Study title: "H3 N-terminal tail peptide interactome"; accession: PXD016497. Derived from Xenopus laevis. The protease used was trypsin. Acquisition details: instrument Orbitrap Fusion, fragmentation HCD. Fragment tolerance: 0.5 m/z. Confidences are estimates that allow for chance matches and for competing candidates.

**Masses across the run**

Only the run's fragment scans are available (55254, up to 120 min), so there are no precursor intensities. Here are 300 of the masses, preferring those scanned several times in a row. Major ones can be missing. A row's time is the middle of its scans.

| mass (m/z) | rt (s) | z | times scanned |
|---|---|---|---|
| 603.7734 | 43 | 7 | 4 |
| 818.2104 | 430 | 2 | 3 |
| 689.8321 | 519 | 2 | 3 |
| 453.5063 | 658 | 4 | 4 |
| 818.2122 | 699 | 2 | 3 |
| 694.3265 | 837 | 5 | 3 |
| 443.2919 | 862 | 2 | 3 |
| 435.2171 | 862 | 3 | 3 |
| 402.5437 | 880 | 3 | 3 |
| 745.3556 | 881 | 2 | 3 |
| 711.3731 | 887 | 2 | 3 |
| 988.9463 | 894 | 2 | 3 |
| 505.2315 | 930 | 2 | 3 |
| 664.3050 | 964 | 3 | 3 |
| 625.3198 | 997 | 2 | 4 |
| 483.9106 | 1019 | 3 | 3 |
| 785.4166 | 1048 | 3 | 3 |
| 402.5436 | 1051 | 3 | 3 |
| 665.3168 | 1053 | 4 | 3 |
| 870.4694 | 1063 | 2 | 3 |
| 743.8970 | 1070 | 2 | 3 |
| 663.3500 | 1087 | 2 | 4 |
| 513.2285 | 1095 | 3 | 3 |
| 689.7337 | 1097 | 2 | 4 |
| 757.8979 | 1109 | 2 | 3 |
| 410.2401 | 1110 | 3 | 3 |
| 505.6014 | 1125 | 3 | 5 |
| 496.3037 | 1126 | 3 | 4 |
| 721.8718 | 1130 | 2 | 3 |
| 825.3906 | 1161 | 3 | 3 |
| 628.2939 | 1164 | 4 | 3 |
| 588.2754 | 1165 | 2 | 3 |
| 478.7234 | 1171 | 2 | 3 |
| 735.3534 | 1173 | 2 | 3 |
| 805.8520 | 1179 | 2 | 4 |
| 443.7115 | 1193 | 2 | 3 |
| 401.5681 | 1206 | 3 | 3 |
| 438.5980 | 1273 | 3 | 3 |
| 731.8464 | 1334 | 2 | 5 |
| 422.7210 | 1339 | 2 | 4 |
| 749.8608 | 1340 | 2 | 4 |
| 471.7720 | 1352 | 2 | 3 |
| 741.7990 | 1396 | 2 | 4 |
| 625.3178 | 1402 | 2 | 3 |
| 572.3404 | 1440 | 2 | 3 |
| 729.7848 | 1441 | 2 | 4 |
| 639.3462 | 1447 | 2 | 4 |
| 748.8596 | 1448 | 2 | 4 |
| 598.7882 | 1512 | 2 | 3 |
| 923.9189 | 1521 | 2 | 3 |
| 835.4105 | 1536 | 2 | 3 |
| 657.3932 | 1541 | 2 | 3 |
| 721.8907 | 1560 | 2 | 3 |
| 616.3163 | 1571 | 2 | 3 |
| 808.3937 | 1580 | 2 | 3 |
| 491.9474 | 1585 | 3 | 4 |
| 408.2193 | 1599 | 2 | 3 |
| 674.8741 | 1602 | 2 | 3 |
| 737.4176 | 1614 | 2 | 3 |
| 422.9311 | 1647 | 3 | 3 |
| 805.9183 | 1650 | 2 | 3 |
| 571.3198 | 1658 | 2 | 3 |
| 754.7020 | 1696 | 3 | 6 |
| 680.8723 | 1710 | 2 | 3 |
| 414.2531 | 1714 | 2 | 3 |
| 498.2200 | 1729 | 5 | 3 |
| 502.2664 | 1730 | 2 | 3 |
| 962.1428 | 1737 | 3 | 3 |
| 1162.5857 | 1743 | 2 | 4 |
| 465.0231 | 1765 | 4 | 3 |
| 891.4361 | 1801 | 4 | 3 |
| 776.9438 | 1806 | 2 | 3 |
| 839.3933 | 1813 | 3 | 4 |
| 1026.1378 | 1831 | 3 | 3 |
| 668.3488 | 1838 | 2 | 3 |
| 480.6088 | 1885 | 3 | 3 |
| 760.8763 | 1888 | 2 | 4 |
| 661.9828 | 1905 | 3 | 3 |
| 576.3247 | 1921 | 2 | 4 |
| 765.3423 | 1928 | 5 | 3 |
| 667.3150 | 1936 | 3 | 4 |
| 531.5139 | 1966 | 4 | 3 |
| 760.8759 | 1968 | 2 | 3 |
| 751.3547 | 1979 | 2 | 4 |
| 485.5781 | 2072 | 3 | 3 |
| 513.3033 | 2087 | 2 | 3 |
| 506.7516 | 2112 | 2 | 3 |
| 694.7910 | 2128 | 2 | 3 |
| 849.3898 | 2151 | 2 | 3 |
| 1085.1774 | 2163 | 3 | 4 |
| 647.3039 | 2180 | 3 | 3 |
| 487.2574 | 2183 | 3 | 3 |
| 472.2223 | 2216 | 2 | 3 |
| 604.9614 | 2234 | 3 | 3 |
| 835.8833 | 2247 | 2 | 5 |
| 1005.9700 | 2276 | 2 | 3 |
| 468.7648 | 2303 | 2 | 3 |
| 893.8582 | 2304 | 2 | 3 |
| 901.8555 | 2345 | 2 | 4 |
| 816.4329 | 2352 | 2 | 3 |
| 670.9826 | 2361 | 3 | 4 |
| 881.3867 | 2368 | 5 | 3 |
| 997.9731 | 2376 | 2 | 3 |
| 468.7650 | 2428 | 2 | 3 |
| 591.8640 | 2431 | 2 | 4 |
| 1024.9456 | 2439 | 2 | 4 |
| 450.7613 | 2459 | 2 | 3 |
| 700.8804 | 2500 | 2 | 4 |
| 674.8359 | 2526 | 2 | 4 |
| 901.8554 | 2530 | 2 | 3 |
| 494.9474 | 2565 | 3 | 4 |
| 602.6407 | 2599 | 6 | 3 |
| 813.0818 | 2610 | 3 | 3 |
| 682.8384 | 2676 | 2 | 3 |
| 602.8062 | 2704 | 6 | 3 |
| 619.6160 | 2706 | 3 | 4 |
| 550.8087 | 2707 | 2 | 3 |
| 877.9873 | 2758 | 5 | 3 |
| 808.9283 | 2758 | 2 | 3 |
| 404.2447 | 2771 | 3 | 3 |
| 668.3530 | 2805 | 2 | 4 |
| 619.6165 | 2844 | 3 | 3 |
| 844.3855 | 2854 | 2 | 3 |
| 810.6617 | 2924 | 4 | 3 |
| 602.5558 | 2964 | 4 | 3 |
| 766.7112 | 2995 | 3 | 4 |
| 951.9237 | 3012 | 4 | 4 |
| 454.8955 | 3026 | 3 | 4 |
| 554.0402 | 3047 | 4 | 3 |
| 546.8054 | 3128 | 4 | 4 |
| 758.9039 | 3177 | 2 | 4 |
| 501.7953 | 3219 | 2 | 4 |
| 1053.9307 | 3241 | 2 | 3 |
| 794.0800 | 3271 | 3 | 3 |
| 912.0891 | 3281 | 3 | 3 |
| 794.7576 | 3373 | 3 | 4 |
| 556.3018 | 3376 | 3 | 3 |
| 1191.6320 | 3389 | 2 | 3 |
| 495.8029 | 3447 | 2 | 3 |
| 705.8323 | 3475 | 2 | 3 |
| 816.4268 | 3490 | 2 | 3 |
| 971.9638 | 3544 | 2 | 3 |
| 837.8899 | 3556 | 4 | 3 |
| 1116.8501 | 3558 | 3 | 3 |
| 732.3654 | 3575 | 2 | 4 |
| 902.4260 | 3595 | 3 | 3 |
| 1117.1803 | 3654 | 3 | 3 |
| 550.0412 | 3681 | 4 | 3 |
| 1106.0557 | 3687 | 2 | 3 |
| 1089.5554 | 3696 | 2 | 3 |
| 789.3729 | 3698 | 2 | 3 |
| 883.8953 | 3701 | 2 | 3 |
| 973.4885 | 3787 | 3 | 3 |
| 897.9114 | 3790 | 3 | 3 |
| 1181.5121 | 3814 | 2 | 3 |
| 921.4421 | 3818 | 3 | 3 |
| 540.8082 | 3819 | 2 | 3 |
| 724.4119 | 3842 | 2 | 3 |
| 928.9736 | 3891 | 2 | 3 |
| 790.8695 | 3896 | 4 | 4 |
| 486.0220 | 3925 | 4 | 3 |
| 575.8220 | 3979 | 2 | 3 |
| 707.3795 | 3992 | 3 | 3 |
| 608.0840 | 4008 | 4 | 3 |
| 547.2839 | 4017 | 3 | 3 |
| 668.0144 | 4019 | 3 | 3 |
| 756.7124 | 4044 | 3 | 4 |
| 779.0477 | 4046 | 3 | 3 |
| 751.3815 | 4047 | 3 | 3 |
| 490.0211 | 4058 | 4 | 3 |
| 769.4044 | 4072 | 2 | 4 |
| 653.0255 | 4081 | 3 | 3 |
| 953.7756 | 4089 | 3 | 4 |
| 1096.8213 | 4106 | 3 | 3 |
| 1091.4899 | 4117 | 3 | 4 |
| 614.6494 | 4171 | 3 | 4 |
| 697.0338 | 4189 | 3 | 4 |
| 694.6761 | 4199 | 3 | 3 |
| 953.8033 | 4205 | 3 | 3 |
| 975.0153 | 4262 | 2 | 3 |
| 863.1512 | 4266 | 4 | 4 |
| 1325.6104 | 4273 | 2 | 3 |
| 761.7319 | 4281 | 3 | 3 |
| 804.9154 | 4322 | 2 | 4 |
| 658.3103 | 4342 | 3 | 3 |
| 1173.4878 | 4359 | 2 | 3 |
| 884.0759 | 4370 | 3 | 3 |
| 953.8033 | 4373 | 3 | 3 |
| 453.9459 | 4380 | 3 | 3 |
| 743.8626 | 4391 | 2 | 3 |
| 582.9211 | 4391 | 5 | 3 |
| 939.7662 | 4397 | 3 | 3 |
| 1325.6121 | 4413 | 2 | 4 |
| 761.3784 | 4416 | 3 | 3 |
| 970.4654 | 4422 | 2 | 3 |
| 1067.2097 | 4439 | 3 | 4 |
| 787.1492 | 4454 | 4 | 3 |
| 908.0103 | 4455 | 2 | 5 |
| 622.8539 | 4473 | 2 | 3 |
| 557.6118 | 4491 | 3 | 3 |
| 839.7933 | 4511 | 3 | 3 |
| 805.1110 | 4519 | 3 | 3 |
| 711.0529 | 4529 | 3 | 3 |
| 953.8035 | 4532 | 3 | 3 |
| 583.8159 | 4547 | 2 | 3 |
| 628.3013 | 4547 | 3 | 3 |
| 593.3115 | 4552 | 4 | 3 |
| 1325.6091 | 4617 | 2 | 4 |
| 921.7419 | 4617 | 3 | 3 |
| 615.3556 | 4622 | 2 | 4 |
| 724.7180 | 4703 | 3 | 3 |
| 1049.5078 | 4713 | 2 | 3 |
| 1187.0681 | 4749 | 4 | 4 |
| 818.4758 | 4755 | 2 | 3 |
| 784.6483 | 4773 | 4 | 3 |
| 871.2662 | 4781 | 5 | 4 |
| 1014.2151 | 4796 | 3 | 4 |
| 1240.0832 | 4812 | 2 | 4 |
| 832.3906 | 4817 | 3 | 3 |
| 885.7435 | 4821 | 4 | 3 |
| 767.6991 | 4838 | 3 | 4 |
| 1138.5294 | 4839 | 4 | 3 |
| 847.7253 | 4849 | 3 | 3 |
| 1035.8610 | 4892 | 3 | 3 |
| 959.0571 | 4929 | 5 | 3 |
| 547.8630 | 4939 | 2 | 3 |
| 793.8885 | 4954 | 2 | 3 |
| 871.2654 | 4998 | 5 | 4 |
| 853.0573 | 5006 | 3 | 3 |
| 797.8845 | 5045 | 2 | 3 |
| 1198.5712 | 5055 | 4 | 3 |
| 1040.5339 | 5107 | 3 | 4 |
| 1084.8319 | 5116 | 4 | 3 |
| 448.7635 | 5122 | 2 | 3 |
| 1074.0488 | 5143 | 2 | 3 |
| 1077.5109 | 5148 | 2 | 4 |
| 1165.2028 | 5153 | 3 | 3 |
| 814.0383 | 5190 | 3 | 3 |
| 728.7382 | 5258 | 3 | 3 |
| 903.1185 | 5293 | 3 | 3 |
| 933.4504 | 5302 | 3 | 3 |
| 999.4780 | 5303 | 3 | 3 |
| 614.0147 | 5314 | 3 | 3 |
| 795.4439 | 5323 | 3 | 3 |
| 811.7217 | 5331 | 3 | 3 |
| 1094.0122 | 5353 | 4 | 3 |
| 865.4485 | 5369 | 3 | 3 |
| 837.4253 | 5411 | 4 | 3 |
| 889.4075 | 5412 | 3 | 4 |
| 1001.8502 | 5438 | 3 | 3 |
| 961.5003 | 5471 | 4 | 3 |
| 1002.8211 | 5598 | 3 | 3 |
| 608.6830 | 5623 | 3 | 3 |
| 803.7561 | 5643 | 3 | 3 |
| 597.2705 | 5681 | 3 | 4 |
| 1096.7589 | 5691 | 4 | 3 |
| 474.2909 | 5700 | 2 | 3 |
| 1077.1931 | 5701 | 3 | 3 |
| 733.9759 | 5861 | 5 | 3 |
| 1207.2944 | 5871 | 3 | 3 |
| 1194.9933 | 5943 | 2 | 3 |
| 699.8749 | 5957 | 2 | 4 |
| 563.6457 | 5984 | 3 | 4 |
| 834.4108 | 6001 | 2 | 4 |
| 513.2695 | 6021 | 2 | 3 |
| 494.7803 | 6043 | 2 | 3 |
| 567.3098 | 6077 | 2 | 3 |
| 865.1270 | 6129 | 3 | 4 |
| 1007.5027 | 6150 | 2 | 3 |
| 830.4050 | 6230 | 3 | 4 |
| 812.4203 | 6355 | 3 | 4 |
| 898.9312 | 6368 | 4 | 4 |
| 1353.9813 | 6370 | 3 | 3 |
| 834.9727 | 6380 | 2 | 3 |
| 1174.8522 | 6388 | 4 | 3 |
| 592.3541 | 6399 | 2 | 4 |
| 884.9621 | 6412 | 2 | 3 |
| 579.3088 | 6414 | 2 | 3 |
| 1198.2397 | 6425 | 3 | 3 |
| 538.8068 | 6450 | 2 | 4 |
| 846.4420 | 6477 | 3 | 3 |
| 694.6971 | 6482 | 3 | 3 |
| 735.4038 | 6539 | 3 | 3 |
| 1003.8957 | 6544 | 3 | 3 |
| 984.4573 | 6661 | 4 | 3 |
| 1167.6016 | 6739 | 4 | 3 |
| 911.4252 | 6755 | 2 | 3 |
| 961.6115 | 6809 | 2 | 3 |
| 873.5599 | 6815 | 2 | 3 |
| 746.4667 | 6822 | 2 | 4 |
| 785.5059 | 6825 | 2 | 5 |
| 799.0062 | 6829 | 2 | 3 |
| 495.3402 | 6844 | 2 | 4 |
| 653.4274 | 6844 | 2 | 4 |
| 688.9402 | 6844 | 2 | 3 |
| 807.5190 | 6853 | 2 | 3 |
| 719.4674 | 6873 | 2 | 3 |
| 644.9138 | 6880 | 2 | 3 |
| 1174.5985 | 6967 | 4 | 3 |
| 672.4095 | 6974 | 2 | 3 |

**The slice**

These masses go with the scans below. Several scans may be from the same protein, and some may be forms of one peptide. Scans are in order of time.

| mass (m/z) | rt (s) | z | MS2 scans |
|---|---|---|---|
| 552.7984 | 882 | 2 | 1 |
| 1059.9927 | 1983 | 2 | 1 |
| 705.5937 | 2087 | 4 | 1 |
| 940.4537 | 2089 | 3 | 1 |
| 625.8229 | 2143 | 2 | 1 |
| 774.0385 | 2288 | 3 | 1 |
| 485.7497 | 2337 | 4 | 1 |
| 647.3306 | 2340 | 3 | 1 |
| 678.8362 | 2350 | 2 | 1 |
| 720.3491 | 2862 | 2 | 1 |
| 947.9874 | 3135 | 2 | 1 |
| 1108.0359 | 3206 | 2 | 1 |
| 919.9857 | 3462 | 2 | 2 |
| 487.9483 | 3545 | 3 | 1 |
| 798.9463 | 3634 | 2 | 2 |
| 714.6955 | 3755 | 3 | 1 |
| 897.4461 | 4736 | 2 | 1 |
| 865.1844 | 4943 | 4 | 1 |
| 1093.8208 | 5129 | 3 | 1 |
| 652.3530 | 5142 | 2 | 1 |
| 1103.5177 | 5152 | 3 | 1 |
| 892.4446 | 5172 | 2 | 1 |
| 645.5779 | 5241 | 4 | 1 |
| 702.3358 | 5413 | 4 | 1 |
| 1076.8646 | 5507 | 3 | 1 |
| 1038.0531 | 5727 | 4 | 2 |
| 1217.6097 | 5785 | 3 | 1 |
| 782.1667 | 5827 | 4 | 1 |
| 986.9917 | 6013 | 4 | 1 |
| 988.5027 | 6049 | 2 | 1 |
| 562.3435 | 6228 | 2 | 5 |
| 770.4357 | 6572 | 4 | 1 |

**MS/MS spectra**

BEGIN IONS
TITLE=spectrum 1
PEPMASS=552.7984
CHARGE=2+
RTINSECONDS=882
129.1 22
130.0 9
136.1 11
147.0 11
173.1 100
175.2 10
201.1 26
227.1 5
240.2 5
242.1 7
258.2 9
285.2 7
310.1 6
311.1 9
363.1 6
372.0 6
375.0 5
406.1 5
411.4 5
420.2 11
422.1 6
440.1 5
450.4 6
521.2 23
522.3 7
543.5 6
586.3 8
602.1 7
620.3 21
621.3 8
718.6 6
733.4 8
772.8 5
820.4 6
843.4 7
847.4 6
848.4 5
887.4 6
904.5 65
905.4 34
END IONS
Matched peaks:
y_1 +K	147.0
y_3 +TD	363.1
y_4 +G	420.2
y_5 +T	521.2
y_6 +V	620.3
y_6++	311.1
y_7 +I	733.4
y_8 +N	847.4
y_9 +G	904.5
b_2 +TV	201.1
b_3 +G	258.2
b_9	843.4
y_1-H2O	129.1
y_9-NH3	887.4
b_3-H2O	240.2
a_2	173.1
y_5 isotope	522.3
y_6 isotope	621.3
y_9 isotope	905.4
Candidate: TVGNIVTGTDK
Conf.: high

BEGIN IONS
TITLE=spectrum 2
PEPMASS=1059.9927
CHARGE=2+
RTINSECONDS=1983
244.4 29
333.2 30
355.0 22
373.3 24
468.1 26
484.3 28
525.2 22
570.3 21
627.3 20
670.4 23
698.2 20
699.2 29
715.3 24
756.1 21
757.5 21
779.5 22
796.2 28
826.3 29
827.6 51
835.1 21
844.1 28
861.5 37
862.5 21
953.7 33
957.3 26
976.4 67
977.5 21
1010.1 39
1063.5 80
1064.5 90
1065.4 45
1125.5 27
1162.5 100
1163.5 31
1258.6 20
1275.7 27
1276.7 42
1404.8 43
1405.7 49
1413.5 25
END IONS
Matched peaks:
y_3 +SVK	333.2
y_9	976.4
y_10 +S	1063.5
y_11 +V	1162.5
y_12 +I	1275.7
y_13 +E	1404.8
b_4	373.3
b_7 +ENV	715.3
b_8 +E	844.1
b_9 +I	957.3
y_12-NH3	1258.6
b_4-H2O	355.0
b_5-H2O	484.3
b_7-NH3	698.2
b_8-H2O	826.3
b_11-H2O	1125.5
y_9 isotope	977.5
y_11 isotope	1163.5
Candidate: GGEEENVEIVSSDQQNASVK
Conf.: fairly high

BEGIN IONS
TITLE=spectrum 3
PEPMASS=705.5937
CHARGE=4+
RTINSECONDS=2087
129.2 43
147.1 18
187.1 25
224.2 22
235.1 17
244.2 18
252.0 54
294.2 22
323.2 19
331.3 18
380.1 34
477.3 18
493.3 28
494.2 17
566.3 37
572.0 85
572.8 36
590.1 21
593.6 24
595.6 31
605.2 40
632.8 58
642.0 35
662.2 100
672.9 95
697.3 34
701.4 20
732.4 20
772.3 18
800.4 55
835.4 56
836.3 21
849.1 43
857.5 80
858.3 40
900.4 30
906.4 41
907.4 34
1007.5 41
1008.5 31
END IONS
Matched peaks:
y_1 +K	147.1
y_2 +F	294.2
y_4 +AQ	493.3
y_8	835.4
y_9 +A	906.4
y_10 +T	1007.5
y_18++	900.4
b_2 +NH	252.0
b_4 +GA	380.1
b_15++	772.3
b_16++ +G	800.4
b_17++ +N	857.5
b_17+++	572.0
b_18+++ +V	605.2
b_20+++ +TA	662.2
b_2-NH3	235.1
a_2	224.2
b_14+++ or b_5	477.3
prec-H2O++++	701.4
y_8 isotope	836.3
y_10 isotope	1008.5
Candidate: NHGAPGDTDRHVGDLGNVTAEGGVAQFK
Conf.: fairly high

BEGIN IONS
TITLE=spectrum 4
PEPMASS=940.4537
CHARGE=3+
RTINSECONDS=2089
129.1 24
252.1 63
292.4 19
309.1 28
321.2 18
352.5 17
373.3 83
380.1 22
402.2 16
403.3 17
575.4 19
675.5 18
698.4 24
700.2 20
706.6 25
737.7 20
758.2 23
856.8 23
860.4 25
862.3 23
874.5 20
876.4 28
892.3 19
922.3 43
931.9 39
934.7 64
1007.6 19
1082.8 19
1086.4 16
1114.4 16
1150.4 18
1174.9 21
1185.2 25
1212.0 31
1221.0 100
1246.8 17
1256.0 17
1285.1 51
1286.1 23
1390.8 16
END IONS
Same neutral mass as scan 3, at another charge and at about the same time. The peaks in common include scan 3's b_2, b_4 and y_10.
Matched peaks:
y_10	1007.6
y_14	1390.8
y_24++	1221.0
y_25++ +A	1256.0
y_26++ +G	1285.1
b_2 +NH	252.1
b_3 +G	309.1
b_4 +A	380.1
b_23++	1114.4
y_1-H2O	129.1
y_5-NH3	575.4
y_7 or b_14-H2O++	706.6
y_21++ or b_22++	1086.4
prec-H2O+++	934.7
Candidate: NHGAPGDTDRHVGDLGNVTAEGGVAQFK
Conf.: fairly high

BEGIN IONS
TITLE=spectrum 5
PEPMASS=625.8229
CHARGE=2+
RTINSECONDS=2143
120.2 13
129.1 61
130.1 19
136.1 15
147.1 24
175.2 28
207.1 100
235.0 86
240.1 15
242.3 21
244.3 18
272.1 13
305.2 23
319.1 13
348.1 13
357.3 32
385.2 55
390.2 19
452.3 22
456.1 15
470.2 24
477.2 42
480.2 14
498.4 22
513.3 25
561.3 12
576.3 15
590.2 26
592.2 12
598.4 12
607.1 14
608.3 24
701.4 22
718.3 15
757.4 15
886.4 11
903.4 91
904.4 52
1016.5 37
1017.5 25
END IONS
Matched peaks:
y_1 +K	147.1
y_3 +GD	319.1
y_4 +A	390.2
y_5 +S	477.2
y_6 +L	590.2
y_7 +Q	718.3
y_9 +GQ	903.4
y_9++	452.3
y_10 +I	1016.5
b_2 +SF	235.0
b_3 +I	348.1
y_1-H2O	129.1
y_9-NH3	886.4
b_7-NH3	757.4
a_2	207.1
y_9 isotope	904.4
y_10 isotope	1017.5
Candidate: SFIGQQLSAGDK
Conf.: high

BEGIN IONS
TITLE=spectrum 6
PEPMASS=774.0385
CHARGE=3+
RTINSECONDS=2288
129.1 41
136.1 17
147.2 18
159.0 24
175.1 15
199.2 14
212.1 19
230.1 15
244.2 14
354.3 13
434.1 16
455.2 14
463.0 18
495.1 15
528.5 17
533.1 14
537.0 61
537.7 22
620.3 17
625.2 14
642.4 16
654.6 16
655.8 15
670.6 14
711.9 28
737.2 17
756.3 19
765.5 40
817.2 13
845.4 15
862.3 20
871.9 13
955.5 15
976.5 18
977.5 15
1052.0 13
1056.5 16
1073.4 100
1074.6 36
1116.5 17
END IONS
Matched peaks:
y_1 +R	175.1
y_3 +MQ	434.1
y_5 +SV	620.3
y_7 +QN	862.3
y_8 +N	976.5
y_9 +P	1073.4
b_2 +SA	159.0
b_3 +A	230.1
y_7-NH3	845.4
y_9-NH3	1056.5
b_3-H2O	212.1
y_9 isotope	1074.6
Candidate: SAAPNDKFSESLPNQNSVMQR
Conf.: fairly high

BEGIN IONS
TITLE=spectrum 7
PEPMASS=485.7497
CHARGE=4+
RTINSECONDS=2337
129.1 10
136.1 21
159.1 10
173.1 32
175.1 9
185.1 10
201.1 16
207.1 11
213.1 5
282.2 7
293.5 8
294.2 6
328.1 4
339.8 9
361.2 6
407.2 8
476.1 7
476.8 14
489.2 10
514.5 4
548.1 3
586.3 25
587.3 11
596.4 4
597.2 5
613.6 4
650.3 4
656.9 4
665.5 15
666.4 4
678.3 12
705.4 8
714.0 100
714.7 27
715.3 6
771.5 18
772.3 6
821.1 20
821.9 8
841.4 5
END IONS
Matched peaks:
y_1 +R	175.1
y_2 +W	361.2
y_3 +Q	489.2
y_4 +P	586.3
y_10++	665.5
y_11++ +P	714.0
y_12++ +D	771.5
y_13++ +V	821.1
b_11++	596.4
b_12++ +Y	678.3
b_3-H2O	282.2
imm. Y	136.1
imm. W	159.1
y_4 isotope	587.3
Candidate: VSLVDPHRASEYPQWR
Conf.: high

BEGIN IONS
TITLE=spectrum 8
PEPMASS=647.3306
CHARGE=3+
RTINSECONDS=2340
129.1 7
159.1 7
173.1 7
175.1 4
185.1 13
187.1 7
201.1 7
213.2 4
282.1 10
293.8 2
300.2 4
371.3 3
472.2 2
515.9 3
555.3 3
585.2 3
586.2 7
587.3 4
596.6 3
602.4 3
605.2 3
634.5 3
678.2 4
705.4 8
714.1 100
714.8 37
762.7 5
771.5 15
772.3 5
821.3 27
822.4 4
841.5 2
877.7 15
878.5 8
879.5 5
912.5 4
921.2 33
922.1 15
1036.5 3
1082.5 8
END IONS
Same neutral mass as scan 7, in a different charge state and at about the same time. The peaks in common include that scan's y_1, y_4, y_11++, y_12++ and y_13++.
Matched peaks:
y_1 +R	175.1
y_4 +PQW	586.2
y_4++	293.8
y_8	1036.5
y_11++ +PHR	714.1
y_12++ +D	771.5
y_13++ +V	821.3
y_14++ +L	877.7
y_15++ +S	921.2
b_2 +VS	187.1
b_3 +L	300.2
y_3-NH3	472.2
b_3-H2O	282.1
Candidate: VSLVDPHRASEYPQWR
Conf.: high

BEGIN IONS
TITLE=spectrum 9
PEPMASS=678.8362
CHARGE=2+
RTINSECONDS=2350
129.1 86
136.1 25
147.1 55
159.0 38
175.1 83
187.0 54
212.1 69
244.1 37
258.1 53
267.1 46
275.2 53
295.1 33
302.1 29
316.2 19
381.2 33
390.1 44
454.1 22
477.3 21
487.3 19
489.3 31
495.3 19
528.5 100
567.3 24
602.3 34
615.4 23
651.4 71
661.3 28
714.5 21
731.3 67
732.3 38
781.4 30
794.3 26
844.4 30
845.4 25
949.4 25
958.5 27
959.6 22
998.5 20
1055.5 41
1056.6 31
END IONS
Matched peaks:
y_1 +K	147.1
y_2 +Q	275.2
y_3 +D	390.1
y_4 +V	489.3
y_5 +L	602.3
y_6 +E	731.3
y_7 +I	844.4
y_8 +N	958.5
y_9 +P	1055.5
y_9++	528.5
b_2 +AD	187.0
b_3 +D	302.1
y_1-H2O	129.1
b_4-H2O	381.2
b_5-H2O	495.3
b_9-H2O	949.4
a_2	159.0
y_6 isotope	732.3
y_9 isotope	1056.6
Candidate: ADDPNIELVDQK
Conf.: high

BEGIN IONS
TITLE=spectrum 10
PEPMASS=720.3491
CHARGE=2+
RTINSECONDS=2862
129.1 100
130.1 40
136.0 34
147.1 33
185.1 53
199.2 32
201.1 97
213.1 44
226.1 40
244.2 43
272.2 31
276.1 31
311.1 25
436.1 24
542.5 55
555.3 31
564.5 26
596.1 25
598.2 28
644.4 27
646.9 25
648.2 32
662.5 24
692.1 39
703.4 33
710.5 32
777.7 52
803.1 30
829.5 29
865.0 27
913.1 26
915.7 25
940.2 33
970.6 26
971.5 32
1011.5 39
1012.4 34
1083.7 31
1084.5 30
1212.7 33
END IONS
Matched peaks:
y_1 +K	147.1
y_4 +SDS	436.1
y_6 +VL	648.2
y_8 +YE	940.2
y_9 +A	1011.5
y_1-H2O	129.1
y_12-H2O++	646.9
a_2	201.1
a_3	272.2
imm. Y	136.0
Candidate: EVAEAYEVLSDSK
Conf.: fairly high

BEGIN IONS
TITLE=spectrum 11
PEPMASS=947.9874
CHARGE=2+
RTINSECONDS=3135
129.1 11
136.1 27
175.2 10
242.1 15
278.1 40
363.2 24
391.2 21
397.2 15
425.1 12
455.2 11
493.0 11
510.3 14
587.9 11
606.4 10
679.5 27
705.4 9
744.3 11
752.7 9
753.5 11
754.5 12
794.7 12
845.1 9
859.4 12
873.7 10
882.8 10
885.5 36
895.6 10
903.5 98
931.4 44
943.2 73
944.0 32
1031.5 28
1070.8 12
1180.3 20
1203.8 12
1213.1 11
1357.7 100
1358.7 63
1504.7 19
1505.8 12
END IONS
Matched peaks: no ion series assigned
Candidate: unassigned

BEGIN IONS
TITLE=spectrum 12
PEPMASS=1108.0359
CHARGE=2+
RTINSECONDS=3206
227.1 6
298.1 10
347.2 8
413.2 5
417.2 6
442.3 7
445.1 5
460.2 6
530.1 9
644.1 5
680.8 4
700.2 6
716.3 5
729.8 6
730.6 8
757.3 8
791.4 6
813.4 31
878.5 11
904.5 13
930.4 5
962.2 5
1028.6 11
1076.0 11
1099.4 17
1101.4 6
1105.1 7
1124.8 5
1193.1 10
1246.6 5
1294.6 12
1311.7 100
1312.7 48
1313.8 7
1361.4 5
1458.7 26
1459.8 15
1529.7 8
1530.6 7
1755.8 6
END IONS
Matched peaks:
y_5	530.1
y_7 +SV	716.3
y_8 +P	813.4
y_10 +SQ	1028.6
y_13 +PDA	1311.7
y_14 +F	1458.7
y_14++	729.8
y_15 +A	1529.7
y_17 +PE	1755.8
y_17++	878.5
b_5	460.2
b_8 +PEA	757.3
b_9 +F	904.5
y_13-NH3	1294.6
b_5-H2O	442.3
a_13	1246.6
y_13 isotope	1312.7
y_14 isotope	1459.8
y_15 isotope	1530.6
Candidate: IGSSDPEAFPDASQPSVGQVAR
Conf.: fairly high

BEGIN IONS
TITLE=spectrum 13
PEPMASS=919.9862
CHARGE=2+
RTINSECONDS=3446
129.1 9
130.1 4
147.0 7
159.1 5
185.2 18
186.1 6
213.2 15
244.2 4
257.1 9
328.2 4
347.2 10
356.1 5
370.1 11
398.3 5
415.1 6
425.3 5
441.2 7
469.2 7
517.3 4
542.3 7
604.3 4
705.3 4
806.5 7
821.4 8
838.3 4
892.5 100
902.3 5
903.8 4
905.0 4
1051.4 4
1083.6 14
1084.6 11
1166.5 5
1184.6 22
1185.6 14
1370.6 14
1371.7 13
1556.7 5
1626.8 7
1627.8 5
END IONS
Matched peaks:
y_1 +K	147.0
y_3 +TV	347.2
y_5 +AV	517.3
y_6 +S	604.3
y_7 +T	705.3
y_8 +T	806.5
y_10 +YN	1083.6
y_10++	542.3
y_11 +T	1184.6
y_12 +W	1370.6
y_16	1626.8
b_2 +IV	213.2
b_5 +AGG	398.3
b_6 +A	469.2
y_1-H2O	129.1
y_11-H2O	1166.5
a_2	185.2
a_5	370.1
a_6	441.2
imm. W	159.1
y_10 isotope	1084.6
y_11 isotope	1185.6
y_12 isotope	1371.7
y_16 isotope	1627.8
Candidate: IVAGGAWTYNTTSAVTVK
Conf.: high

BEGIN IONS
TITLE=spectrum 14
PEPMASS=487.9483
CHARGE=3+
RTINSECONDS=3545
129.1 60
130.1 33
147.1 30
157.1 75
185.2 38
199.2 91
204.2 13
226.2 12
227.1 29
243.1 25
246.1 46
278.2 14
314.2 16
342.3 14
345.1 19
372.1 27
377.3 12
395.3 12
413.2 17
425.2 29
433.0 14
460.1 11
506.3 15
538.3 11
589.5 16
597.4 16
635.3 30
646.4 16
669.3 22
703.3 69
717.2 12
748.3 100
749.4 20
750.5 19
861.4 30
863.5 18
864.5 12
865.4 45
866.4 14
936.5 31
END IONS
Matched peaks:
y_1 +K	147.1
y_2 +M	278.2
y_3 +F	425.2
y_4 +L	538.3
y_5 +M	669.3
y_7 +PV	865.4
y_8 +A	936.5
b_2 +AL	185.2
b_6	597.4
y_1-H2O	129.1
a_2	157.1
y_7 isotope	866.4
Candidate: ALVNKAPVMLFMK
Conf.: high

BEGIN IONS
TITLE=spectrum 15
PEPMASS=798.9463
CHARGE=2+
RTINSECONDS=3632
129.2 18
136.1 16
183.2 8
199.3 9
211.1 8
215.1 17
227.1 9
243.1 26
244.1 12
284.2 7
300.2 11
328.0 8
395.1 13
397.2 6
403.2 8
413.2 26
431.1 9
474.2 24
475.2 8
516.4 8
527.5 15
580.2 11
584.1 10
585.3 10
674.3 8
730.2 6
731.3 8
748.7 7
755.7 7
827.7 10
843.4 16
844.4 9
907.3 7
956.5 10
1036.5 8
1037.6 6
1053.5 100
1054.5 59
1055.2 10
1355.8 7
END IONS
Matched peaks:
y_4	474.2
y_6 +QQ	730.2
y_7 +L	843.4
y_8 +I	956.5
y_9 +P	1053.5
y_9++	527.5
b_2 +LE	243.1
b_4 +ST	431.1
y_5-NH3	585.3
y_9-NH3	1036.5
b_4-H2O	413.2
a_2	215.1
a_4	403.2
a_5	516.4
y_10++ or y_5-H2O	584.1
y_4 isotope	475.2
y_7 isotope	844.4
y_9-NH3 isotope	1037.6
y_9 isotope	1054.5
Candidate: LESTLPILQQPTEK
Conf.: high

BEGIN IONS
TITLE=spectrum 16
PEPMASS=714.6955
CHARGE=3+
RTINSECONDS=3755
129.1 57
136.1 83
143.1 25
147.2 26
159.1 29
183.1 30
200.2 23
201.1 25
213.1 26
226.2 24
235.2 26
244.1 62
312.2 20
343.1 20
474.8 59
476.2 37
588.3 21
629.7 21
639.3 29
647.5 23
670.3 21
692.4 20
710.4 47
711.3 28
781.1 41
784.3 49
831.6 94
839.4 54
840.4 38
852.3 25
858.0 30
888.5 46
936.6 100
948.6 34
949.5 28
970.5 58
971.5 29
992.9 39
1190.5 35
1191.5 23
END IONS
Matched peaks:
y_1 +K	147.2
y_4 +TEV	476.2
y_5 +Y	639.3
y_6 +A	710.4
y_7 +E	839.4
y_18++	992.9
b_2 +AS	159.1
b_8	784.3
b_10 +GE	970.5
b_12 +YG	1190.5
y_1-H2O	129.1
y_6-H2O	692.4
imm. Y	136.1
y_6 isotope	711.3
b_10 isotope	971.5
b_12 isotope	1191.5
Candidate: ASGIGRELGEYGLEAYTEVK
Conf.: high

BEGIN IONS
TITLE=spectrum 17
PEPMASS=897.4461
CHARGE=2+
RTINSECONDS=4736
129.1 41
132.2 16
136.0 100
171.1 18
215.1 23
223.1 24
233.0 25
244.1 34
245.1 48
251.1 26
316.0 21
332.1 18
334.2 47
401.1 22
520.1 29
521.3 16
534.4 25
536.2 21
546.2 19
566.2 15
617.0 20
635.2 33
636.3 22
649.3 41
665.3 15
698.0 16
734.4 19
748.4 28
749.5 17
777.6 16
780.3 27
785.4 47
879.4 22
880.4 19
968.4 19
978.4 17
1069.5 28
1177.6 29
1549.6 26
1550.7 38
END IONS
Matched peaks:
y_1 +L	132.2
y_2 +I	245.1
y_5 +KYE	665.3
y_6 +D	780.3
y_7 +V	879.4
y_8 +V	978.4
b_2 +YS	251.1
b_13	1549.6
b_2-H2O	233.0
b_3-H2O	334.2
a_2	223.1
Candidate: YSTETSFVVDKYEIL
Conf.: high

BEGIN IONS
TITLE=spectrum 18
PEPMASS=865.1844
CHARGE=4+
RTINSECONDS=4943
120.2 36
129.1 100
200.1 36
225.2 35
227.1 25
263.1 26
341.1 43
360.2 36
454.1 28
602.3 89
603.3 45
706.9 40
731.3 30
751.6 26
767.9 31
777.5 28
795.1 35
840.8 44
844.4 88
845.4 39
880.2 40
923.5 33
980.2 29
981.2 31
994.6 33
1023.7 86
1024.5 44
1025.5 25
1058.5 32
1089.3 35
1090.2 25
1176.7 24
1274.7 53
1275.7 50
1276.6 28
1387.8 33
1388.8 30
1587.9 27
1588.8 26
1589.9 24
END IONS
Matched peaks:
y_5	602.3
y_6 +E	731.3
y_7 +I	844.4
y_9 +TI	1058.5
y_11 +TD	1274.7
y_12 +I	1387.8
y_14 +SL	1587.9
y_18++	980.2
y_19++ +S	1023.7
y_20++ +M	1089.3
b_2 +KA	200.1
b_10++	454.1
b_16++	706.9
y_1-H2O	129.1
imm. F	120.2
y_5 isotope	603.3
y_7 isotope	845.4
y_11 isotope	1275.7
y_12 isotope	1388.8
y_14 isotope	1588.8
Candidate: KAPGFGGFGSSGGSSMSNSAVSLITDTIIEPEKTK
Conf.: fairly high

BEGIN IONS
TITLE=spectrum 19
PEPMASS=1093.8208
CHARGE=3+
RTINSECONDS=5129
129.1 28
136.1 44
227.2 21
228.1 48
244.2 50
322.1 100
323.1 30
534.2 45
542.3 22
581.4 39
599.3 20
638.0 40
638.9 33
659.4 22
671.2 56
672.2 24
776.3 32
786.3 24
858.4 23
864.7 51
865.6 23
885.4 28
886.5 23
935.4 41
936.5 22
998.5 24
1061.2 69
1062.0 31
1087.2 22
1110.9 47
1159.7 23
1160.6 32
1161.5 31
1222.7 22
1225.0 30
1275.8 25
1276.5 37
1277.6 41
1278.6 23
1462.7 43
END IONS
Matched peaks:
y_2 +FR	322.1
y_4 +PD	534.2
y_5 +H	671.2
y_6 +D	786.3
y_7 +V	885.4
y_8 +I	998.5
y_10 +YD	1276.5
y_12 +SV	1462.7
y_18++	1061.2
y_19++ +V	1110.9
y_21++ +EV	1225.0
b_2 +LN	228.1
imm. Y	136.1
y_5 isotope	672.2
Candidate: LNSEGDDTEVVGEEEDVSVYDIVDHPDFR
Conf.: fairly high

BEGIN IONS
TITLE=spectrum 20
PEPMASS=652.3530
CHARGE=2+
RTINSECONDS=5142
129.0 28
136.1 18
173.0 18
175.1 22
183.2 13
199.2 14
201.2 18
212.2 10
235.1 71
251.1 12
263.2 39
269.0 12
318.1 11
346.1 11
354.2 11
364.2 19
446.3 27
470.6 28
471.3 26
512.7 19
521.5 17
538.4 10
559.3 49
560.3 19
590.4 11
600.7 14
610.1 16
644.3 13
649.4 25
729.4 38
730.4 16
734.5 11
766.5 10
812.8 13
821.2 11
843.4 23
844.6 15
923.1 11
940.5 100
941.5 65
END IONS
Matched peaks:
y_1 +R	175.1
y_4 +ASL	446.3
y_5 +I	559.3
y_7 +GI	729.4
y_8 +N	843.4
y_9 +P	940.5
y_10++ +T	521.5
b_2 +DF	263.2
b_3 +T	364.2
b_3-H2O	346.1
a_2	235.1
y_5 isotope	560.3
y_7 isotope	730.4
y_8 isotope	844.6
y_9 isotope	941.5
Candidate: DFTPNGIIASLR
Conf.: high

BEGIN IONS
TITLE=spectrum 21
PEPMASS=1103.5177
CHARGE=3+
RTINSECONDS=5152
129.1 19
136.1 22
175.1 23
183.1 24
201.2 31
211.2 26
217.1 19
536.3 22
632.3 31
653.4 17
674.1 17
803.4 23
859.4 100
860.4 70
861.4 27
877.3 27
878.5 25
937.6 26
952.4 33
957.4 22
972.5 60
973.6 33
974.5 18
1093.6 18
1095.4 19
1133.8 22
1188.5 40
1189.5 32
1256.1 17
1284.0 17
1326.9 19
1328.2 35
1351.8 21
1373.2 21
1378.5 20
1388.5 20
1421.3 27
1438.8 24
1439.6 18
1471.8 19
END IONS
Matched peaks:
y_1 +R	175.1
y_5	632.3
y_8 +GGL	859.4
y_9 +I	972.5
y_11 +SE	1188.5
y_12 +Y	1351.8
y_13 +S	1438.8
y_24++	1328.2
b_6	653.4
b_2-H2O	211.2
b_5-H2O	536.3
b_26-H2O++	1373.2
a_2	201.2
b_16-H2O++ or b_16-NH3++	877.3
b_20-H2O++ or b_20-NH3++	1095.4
imm. Y	136.1
y_8 isotope	860.4
y_9 isotope	973.6
y_13 isotope	1439.6
Candidate: EVDPLVYNMSHEDPGSVSYSEIGGLSEQIR isolated at M+1
Conf.: medium
Close rivals: EVDPLVYN[+0.9840]MSHEDPGSVSYSEIGGLSEQIR (very low)
Deamidation and a 13C precursor both add about 1 Da.

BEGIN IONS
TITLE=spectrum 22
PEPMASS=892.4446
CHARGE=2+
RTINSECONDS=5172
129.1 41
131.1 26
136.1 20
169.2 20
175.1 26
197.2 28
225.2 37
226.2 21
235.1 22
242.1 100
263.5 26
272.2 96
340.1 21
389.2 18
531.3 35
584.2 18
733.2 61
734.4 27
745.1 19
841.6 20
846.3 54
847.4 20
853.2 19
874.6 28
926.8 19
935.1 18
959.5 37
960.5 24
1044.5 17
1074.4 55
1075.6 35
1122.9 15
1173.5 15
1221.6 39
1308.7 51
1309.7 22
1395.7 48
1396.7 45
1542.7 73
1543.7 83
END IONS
Matched peaks:
y_1 +R	175.1
y_4 +QEV	531.3
y_6 +SD	733.2
y_7 +L	846.3
y_8 +I	959.5
y_9 +D	1074.4
y_10 +F	1221.6
y_11 +S	1308.7
y_12 +S	1395.7
y_13 +F	1542.7
b_2 +IQ	242.1
b_3 +F	389.2
b_2-NH3	225.2
y_6 isotope	734.4
y_7 isotope	847.4
y_8 isotope	960.5
y_9 isotope	1075.6
y_11 isotope	1309.7
y_12 isotope	1396.7
y_13 isotope	1543.7
Candidate: IQFSSFDILSDQEVR
Conf.: high

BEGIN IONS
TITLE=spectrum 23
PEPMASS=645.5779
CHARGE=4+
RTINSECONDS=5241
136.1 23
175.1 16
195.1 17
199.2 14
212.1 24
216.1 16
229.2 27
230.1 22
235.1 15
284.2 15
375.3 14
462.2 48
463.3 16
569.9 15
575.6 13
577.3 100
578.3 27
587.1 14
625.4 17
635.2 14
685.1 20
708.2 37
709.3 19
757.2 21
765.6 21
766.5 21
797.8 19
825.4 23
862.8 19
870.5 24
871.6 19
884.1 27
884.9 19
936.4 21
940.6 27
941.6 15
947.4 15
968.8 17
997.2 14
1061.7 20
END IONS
Matched peaks:
y_1 +R	175.1
y_3 +VT	375.3
y_4 +S	462.2
y_5 +D	577.3
y_6 +M	708.2
y_8 +DL	936.4
y_15++	884.1
y_16++ +L	940.6
y_17++ +L	997.2
y_18++ +E	1061.7
b_2 +NN	229.2
b_2-NH3	212.1
b_5 or b_15+++	587.1
y_4 isotope	463.3
y_5 isotope	578.3
y_6 isotope	709.3
Candidate: NNTQELLTQLHHTIDLMDSVTR
Conf.: high

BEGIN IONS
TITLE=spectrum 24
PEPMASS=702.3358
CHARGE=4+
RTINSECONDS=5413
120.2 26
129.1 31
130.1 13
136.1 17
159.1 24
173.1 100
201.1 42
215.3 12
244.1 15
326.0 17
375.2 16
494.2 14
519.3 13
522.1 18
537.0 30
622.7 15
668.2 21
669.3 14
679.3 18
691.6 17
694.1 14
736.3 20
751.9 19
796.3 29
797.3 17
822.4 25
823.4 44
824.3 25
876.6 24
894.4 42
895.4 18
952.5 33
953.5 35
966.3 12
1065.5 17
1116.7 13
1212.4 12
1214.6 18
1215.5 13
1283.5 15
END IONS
Matched peaks:
y_6	679.3
y_7 +G	736.3
y_8 +S	823.4
y_9 +A	894.4
b_6	668.2
b_7 +Q	796.3
b_9++ +FE	537.0
b_11 +AA	1214.6
y_1-H2O	129.1
imm. W	159.1
b_7 isotope	797.3
y_8 isotope	824.3
y_9 isotope	895.4
b_11 isotope	1215.5
Candidate: HDNSTLQFEAAWALTNIASGTSDQTK
Conf.: fairly high

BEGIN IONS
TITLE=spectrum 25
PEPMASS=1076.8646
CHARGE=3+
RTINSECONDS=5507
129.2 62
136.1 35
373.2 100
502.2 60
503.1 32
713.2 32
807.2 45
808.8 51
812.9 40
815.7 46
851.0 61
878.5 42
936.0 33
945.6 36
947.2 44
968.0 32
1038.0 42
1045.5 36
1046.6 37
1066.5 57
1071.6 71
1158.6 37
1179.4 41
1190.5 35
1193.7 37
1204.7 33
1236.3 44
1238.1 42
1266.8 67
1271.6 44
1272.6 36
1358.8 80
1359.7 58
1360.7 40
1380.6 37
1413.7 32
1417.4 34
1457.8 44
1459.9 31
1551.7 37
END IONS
Against scan 18, the neutral mass is about 229.14 Da lighter. Shifted by that mass: that scan's y_5 to 373.2 (y_3 here), y_6 to 502.2 (y_4 here), y_11 to 1045.5 (y_9 here), y_12 to 1158.6 (y_10 here), y_14 to 1358.8 (y_12 here).
Matched peaks:
y_3 +PEK	373.2
y_4 +E	502.2
y_9	1045.5
y_10 +I	1158.6
y_11 +L	1271.6
y_12 +S	1358.8
y_13 +V	1457.8
b_18++	807.2
b_19++ +S	851.0
b_21++ +AV	936.0
y_1-H2O	129.2
y_11 isotope	1272.6
y_12 isotope	1359.7
Candidate: KAPGFGGFGSSGGSSMSNSAVSLITDTIIEPEK
Conf.: fairly high

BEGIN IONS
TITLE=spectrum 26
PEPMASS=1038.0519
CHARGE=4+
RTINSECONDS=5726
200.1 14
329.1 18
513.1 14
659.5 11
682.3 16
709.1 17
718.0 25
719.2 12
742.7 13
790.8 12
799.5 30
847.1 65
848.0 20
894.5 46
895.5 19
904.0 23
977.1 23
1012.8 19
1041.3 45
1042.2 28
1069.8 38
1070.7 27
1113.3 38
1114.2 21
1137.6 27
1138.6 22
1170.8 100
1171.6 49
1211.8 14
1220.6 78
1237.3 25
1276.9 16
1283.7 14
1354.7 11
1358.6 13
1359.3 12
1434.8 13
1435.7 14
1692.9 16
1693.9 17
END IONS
Matched peaks:
y_6	682.3
y_8 +PD	894.5
y_11 +ELF	1283.7
y_12 +A	1354.7
y_15++ +PLQ	847.1
y_17++ +FL	977.1
y_18++ +A	1012.8
y_19++ +G	1041.3
y_20++ +G	1069.8
y_21++ +S	1113.3
y_21+++	742.7
y_22++ +D	1170.8
y_23++ +V	1220.6
y_24++ +L	1276.9
y_25++ +Y	1358.6
b_2 +AQ	200.1
b_3 +E	329.1
b_10	1137.6
b_13 +PTV	1434.8
b_13++	718.0
b_14++ +Y	799.5
b_12-H2O++	659.5
b_5 or b_9++	513.1
y_15 or b_15-H2O	1692.9
y_8 isotope	895.5
b_10 isotope	1138.6
b_13 isotope	1435.7
Candidate: AQEIAIQNRLPTVYLVDSGGAFLPLQAELFPDKQHGGR
Conf.: high

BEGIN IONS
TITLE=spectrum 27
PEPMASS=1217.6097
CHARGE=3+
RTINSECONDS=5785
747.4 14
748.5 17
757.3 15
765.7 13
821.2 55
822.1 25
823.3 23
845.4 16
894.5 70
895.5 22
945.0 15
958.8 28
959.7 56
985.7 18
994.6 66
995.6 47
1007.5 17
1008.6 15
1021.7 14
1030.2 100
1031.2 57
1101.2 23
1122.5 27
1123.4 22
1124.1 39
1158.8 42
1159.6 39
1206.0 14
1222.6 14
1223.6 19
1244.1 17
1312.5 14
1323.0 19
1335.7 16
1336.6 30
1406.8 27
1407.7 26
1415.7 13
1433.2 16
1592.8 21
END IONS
Matched peaks:
y_9	894.5
y_10 +I	1007.5
y_12 +TN	1222.6
y_13 +L	1335.7
y_14 +A	1406.8
y_15 +W	1592.8
b_7	845.4
b_14++	821.2
b_17++ +FEA	994.6
b_18++ +A	1030.2
b_20++ +WA	1158.8
b_23++ +LTN	1323.0
y_9 isotope	895.5
y_14 isotope	1407.7
Candidate: LVEFLSRHDNSTLQFEAAWALTNIASGTSDQTK
Conf.: fairly high

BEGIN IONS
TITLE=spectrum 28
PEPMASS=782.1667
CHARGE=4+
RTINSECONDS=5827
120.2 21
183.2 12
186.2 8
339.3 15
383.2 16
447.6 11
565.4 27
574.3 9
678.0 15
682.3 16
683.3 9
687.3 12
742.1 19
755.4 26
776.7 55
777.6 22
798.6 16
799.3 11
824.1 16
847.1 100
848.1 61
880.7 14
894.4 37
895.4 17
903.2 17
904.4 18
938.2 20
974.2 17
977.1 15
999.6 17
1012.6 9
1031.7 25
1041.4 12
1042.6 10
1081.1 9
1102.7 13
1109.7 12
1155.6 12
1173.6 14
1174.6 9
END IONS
Relative to scan 26, the neutral mass is about 1023.54 Da lighter. Shared peaks include that scan's y_6, y_8, y_15++, y_17++ and y_18++.
Matched peaks:
y_6	682.3
y_8 +PD	894.4
y_8++	447.6
y_9 +F	1041.4
y_12++ +AEL	678.0
y_13++ +Q	742.1
y_14++ +L	798.6
y_15++ +P	847.1
y_17++ +FL	977.1
y_18++ +A	1012.6
b_5	574.3
b_6 +L	687.3
b_11	1102.7
b_12 +A	1173.6
b_12-H2O	1155.6
a_2	183.2
a_4	383.2
imm. F	120.2
y_6 isotope	683.3
y_8 isotope	895.4
y_9 isotope	1042.6
b_12 isotope	1174.6
Candidate: LPTVYLVDSGGAFLPLQAELFPDKQHGGR
Conf.: fairly high

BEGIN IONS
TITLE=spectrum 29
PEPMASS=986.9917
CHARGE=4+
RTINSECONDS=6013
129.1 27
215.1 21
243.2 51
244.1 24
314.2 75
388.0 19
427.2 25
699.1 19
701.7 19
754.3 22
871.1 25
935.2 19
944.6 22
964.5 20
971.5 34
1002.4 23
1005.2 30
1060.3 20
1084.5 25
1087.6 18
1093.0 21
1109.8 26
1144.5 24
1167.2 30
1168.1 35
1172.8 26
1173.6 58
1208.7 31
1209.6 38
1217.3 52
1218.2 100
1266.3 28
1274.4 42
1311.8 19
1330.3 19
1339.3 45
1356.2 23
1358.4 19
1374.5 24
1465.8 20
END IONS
Matched peaks:
y_6	754.3
y_16++	1002.4
y_19++ +DNT	1168.1
y_20++ +T	1218.2
y_21++ +I	1274.4
y_22++ +E	1339.3
y_23++ +A	1374.5
y_31+++	1173.6
b_2 +LE	243.2
b_3 +A	314.2
b_4 +L	427.2
b_19++	971.5
y_1-H2O	129.1
y_22-H2O++	1330.3
y_25-H2O++	1465.8
a_2	215.1
Candidate: LEALPVSSAEEAAEITDNTDVELMRTEYLLHEVQ[+0.9840]K
Conf.: low
Close rivals: LEALPVSSAEEAAEITDNTDVELMRTEYLLHEVQK isolated at M+1 (very low)
Deamidation and a 13C precursor both add about 1 Da.

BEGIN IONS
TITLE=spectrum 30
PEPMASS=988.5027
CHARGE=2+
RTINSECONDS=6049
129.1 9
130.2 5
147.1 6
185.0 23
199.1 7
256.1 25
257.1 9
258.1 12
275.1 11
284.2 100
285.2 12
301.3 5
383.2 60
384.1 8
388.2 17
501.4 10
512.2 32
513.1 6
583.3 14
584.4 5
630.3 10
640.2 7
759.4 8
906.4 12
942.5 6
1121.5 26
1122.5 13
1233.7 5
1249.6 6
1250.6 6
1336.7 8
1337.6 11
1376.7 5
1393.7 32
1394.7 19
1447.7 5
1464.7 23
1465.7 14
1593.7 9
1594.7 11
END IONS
Matched peaks:
y_1 +K	147.1
y_2 +Q	275.1
y_3 +L	388.2
y_4 +L	501.4
y_5 +E	630.3
y_6 +E	759.4
y_7 +F	906.4
y_9 +SQ	1121.5
y_10 +Q	1249.6
y_11 +S	1336.7
y_12 +G	1393.7
y_13 +A	1464.7
y_14 +E	1593.7
b_2 +[+42.0106]-AA	185.0
b_3 +V	284.2
b_4 +V	383.2
b_5 +E	512.2
b_6 +A	583.3
b_7 +G	640.2
b_10 +SQS	942.5
y_1-H2O	129.1
y_2-NH3	258.1
y_12-NH3	1376.7
a_3	256.1
b_4 isotope	384.1
b_5 isotope	513.1
b_6 isotope	584.4
y_9 isotope	1122.5
y_10 isotope	1250.6
y_12 isotope	1394.7
y_13 isotope	1465.7
y_14 isotope	1594.7
Candidate: [+42.0106]-AAVVEAGSQSQFEELLQK
Conf.: high

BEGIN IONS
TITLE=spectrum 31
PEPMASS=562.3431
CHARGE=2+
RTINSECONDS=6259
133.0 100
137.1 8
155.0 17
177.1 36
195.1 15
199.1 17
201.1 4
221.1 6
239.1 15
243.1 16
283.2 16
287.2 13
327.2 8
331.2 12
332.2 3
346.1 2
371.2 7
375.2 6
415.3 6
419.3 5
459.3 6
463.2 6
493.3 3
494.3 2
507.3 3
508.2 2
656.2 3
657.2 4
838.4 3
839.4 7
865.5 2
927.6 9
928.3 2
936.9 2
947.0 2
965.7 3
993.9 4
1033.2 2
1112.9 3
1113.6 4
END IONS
Matched peaks: no ion series assigned
Candidate: unassigned

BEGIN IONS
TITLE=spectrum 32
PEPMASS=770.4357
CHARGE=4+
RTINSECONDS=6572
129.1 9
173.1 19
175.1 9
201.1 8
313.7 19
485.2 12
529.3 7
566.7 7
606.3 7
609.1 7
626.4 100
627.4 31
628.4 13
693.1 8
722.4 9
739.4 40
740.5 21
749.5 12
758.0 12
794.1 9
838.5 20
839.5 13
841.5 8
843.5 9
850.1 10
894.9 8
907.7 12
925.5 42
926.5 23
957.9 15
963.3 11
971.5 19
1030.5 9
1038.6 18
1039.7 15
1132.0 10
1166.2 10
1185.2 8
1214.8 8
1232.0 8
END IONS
Matched peaks:
y_1 +R	175.1
y_4 +QLL	529.3
y_5 +P	626.4
y_5++	313.7
y_6 +L	739.4
y_7 +V	838.5
y_8 +S	925.5
y_9 +L	1038.6
b_5	485.2
b_9	843.5
b_15++	758.0
b_17++ +AI	850.1
b_18++ +D	907.7
b_20++ +AG	971.5
a_2	173.1
y_6-NH3 or b_14++	722.4
y_5 isotope	627.4
y_6 isotope	740.5
y_7 isotope	839.5
y_8 isotope	926.5
Candidate: TVGNIVTGTDKQTQAAIDAGVLSVLPQLLR
Conf.: high

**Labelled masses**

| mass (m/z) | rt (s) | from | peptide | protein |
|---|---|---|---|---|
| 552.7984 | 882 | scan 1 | TVGNIVTGTDK | kpna1 (or a close relative) |
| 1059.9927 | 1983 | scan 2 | GGEEENVEIVSSDQQNASVK | sec16a.L |
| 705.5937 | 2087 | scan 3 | NHGAPGDTDRHVGDLGNVTAEGGVAQFK | sod1-b |
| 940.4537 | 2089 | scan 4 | NHGAPGDTDRHVGDLGNVTAEGGVAQFK | sod1-b |
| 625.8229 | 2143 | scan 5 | SFIGQQLSAGDK | EF-hand calcium-binding domain-containing protein 7 (A0A974D485) |
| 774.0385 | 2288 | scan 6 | SAAPNDKFSESLPNQNSVMQR | sec16a.L |
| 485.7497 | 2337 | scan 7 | VSLVDPHRASEYPQWR | methylcrotonoyl-CoA carboxylase (A0A8J1MYD4) |
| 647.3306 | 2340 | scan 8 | VSLVDPHRASEYPQWR | methylcrotonoyl-CoA carboxylase (A0A8J1MYD4) |
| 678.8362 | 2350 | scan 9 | ADDPNIELVDQK | lig1 |
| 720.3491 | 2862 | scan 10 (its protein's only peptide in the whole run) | EVAEAYEVLSDSK | dnajb6.L (or a close relative) (rests on one peptide) |
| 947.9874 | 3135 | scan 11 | not assigned | - |
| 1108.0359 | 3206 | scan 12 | IGSSDPEAFPDASQPSVGQVAR | (E3-independent) E2 ubiquitin-conjugating enzyme (A0A8J1LUY0) |
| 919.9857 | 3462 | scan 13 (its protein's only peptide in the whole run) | IVAGGAWTYNTTSAVTVK | rpl37a (rests on one peptide) |
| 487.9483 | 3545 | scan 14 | ALVNKAPVMLFMK | LOC495269 protein (Q5XGR5) |
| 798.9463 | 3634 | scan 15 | LESTLPILQQPTEK | plin3.S |
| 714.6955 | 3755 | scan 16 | ASGIGRELGEYGLEAYTEVK | aldh2.L |
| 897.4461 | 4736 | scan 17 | YSTETSFVVDKYEIL | Coatomer subunit delta (A0A974HCE7) |
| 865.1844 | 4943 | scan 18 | KAPGFGGFGSSGGSSMSNSAVSLITDTIIEPEKTK | Coatomer subunit delta (A0A974HCE7) |
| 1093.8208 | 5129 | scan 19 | LNSEGDDTEVVGEEEDVSVYDIVDHPDFR | (E3-independent) E2 ubiquitin-conjugating enzyme (A0A8J1LUY0) |
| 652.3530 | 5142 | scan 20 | DFTPNGIIASLR | ATP synthase F(0) complex subunit f, mitochondrial (A0A974H1W9) |
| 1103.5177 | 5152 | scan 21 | EVDPLVYNMSHEDPGSVSYSEIGGLSEQIR isolated at M+1 (uncertain) | a variant or close relative of psmc6.L |
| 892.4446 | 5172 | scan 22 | IQFSSFDILSDQEVR | a variant or close relative of LOC495269 protein (Q5XGR5) |
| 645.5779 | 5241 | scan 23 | NNTQELLTQLHHTIDLMDSVTR | plin3.S |
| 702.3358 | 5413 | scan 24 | HDNSTLQFEAAWALTNIASGTSDQTK | kpna1 |
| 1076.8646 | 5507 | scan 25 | KAPGFGGFGSSGGSSMSNSAVSLITDTIIEPEK | Coatomer subunit delta (A0A974HCE7) |
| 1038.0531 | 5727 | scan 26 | AQEIAIQNRLPTVYLVDSGGAFLPLQAELFPDKQHGGR | methylcrotonoyl-CoA carboxylase (A0A8J1MYD4) |
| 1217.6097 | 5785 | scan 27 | LVEFLSRHDNSTLQFEAAWALTNIASGTSDQTK | kpna1 |
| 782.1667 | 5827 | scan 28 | LPTVYLVDSGGAFLPLQAELFPDKQHGGR | methylcrotonoyl-CoA carboxylase (A0A8J1MYD4) |
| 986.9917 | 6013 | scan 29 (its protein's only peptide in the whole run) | LEALPVSSAEEAAEITDNTDVELMRTEYLLHEVQ[+0.9840]K (only a guess) | tdrd6.L, if the peptide is right (rests on one peptide) |
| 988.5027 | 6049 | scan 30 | [+42.0106]-AAVVEAGSQSQFEELLQK | LOC495269 protein (Q5XGR5) |
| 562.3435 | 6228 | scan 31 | not assigned | - |
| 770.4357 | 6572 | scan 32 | TVGNIVTGTDKQTQAAIDAGVLSVLPQLLR | kpna1 (or a close relative) |

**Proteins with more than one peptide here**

- Scans 1, 24, 27 and 32: 4 peptides of Importin subunit alpha-5 (kpna1, P52170). These scans cover residues 121-153 and 309-338 of its 522 residues. 2 of the peptides could also come from a close relative.
- Scans 2 and 6: 2 peptides of Protein transport protein sec16 (sec16a.L, A0A8J0TIW6). These scans cover residues 330-349 and 862-882 of its 2345 residues.
- Scans 7, 8, 26 and 28: 3 peptides of methylcrotonoyl-CoA carboxylase (LOC108714206, A0A8J1MYD4). These scans cover residues 161-198 and 479-494 of its 572 residues.
- Scans 12 and 19: 2 peptides of (E3-independent) E2 ubiquitin-conjugating enzyme (LOC108701130, A0A8J1LUY0). These scans cover residues 605-633 and 643-664 of its 1280 residues.
- Scans 14, 22 and 30: 3 peptides of LOC495269 protein (LOC495269, Q5XGR5) or of its close relatives.
- Scans 15 and 23: 2 peptides of Perilipin (plin3.S, Q6DE12). These scans cover residues 97-110 and 253-274 of its 425 residues.
- Scans 17, 18 and 25: 3 peptides of Coatomer subunit delta (XELAEV_18035401mg, A0A974HCE7). These scans cover residues 180-214 and 500-514 of its 514 residues.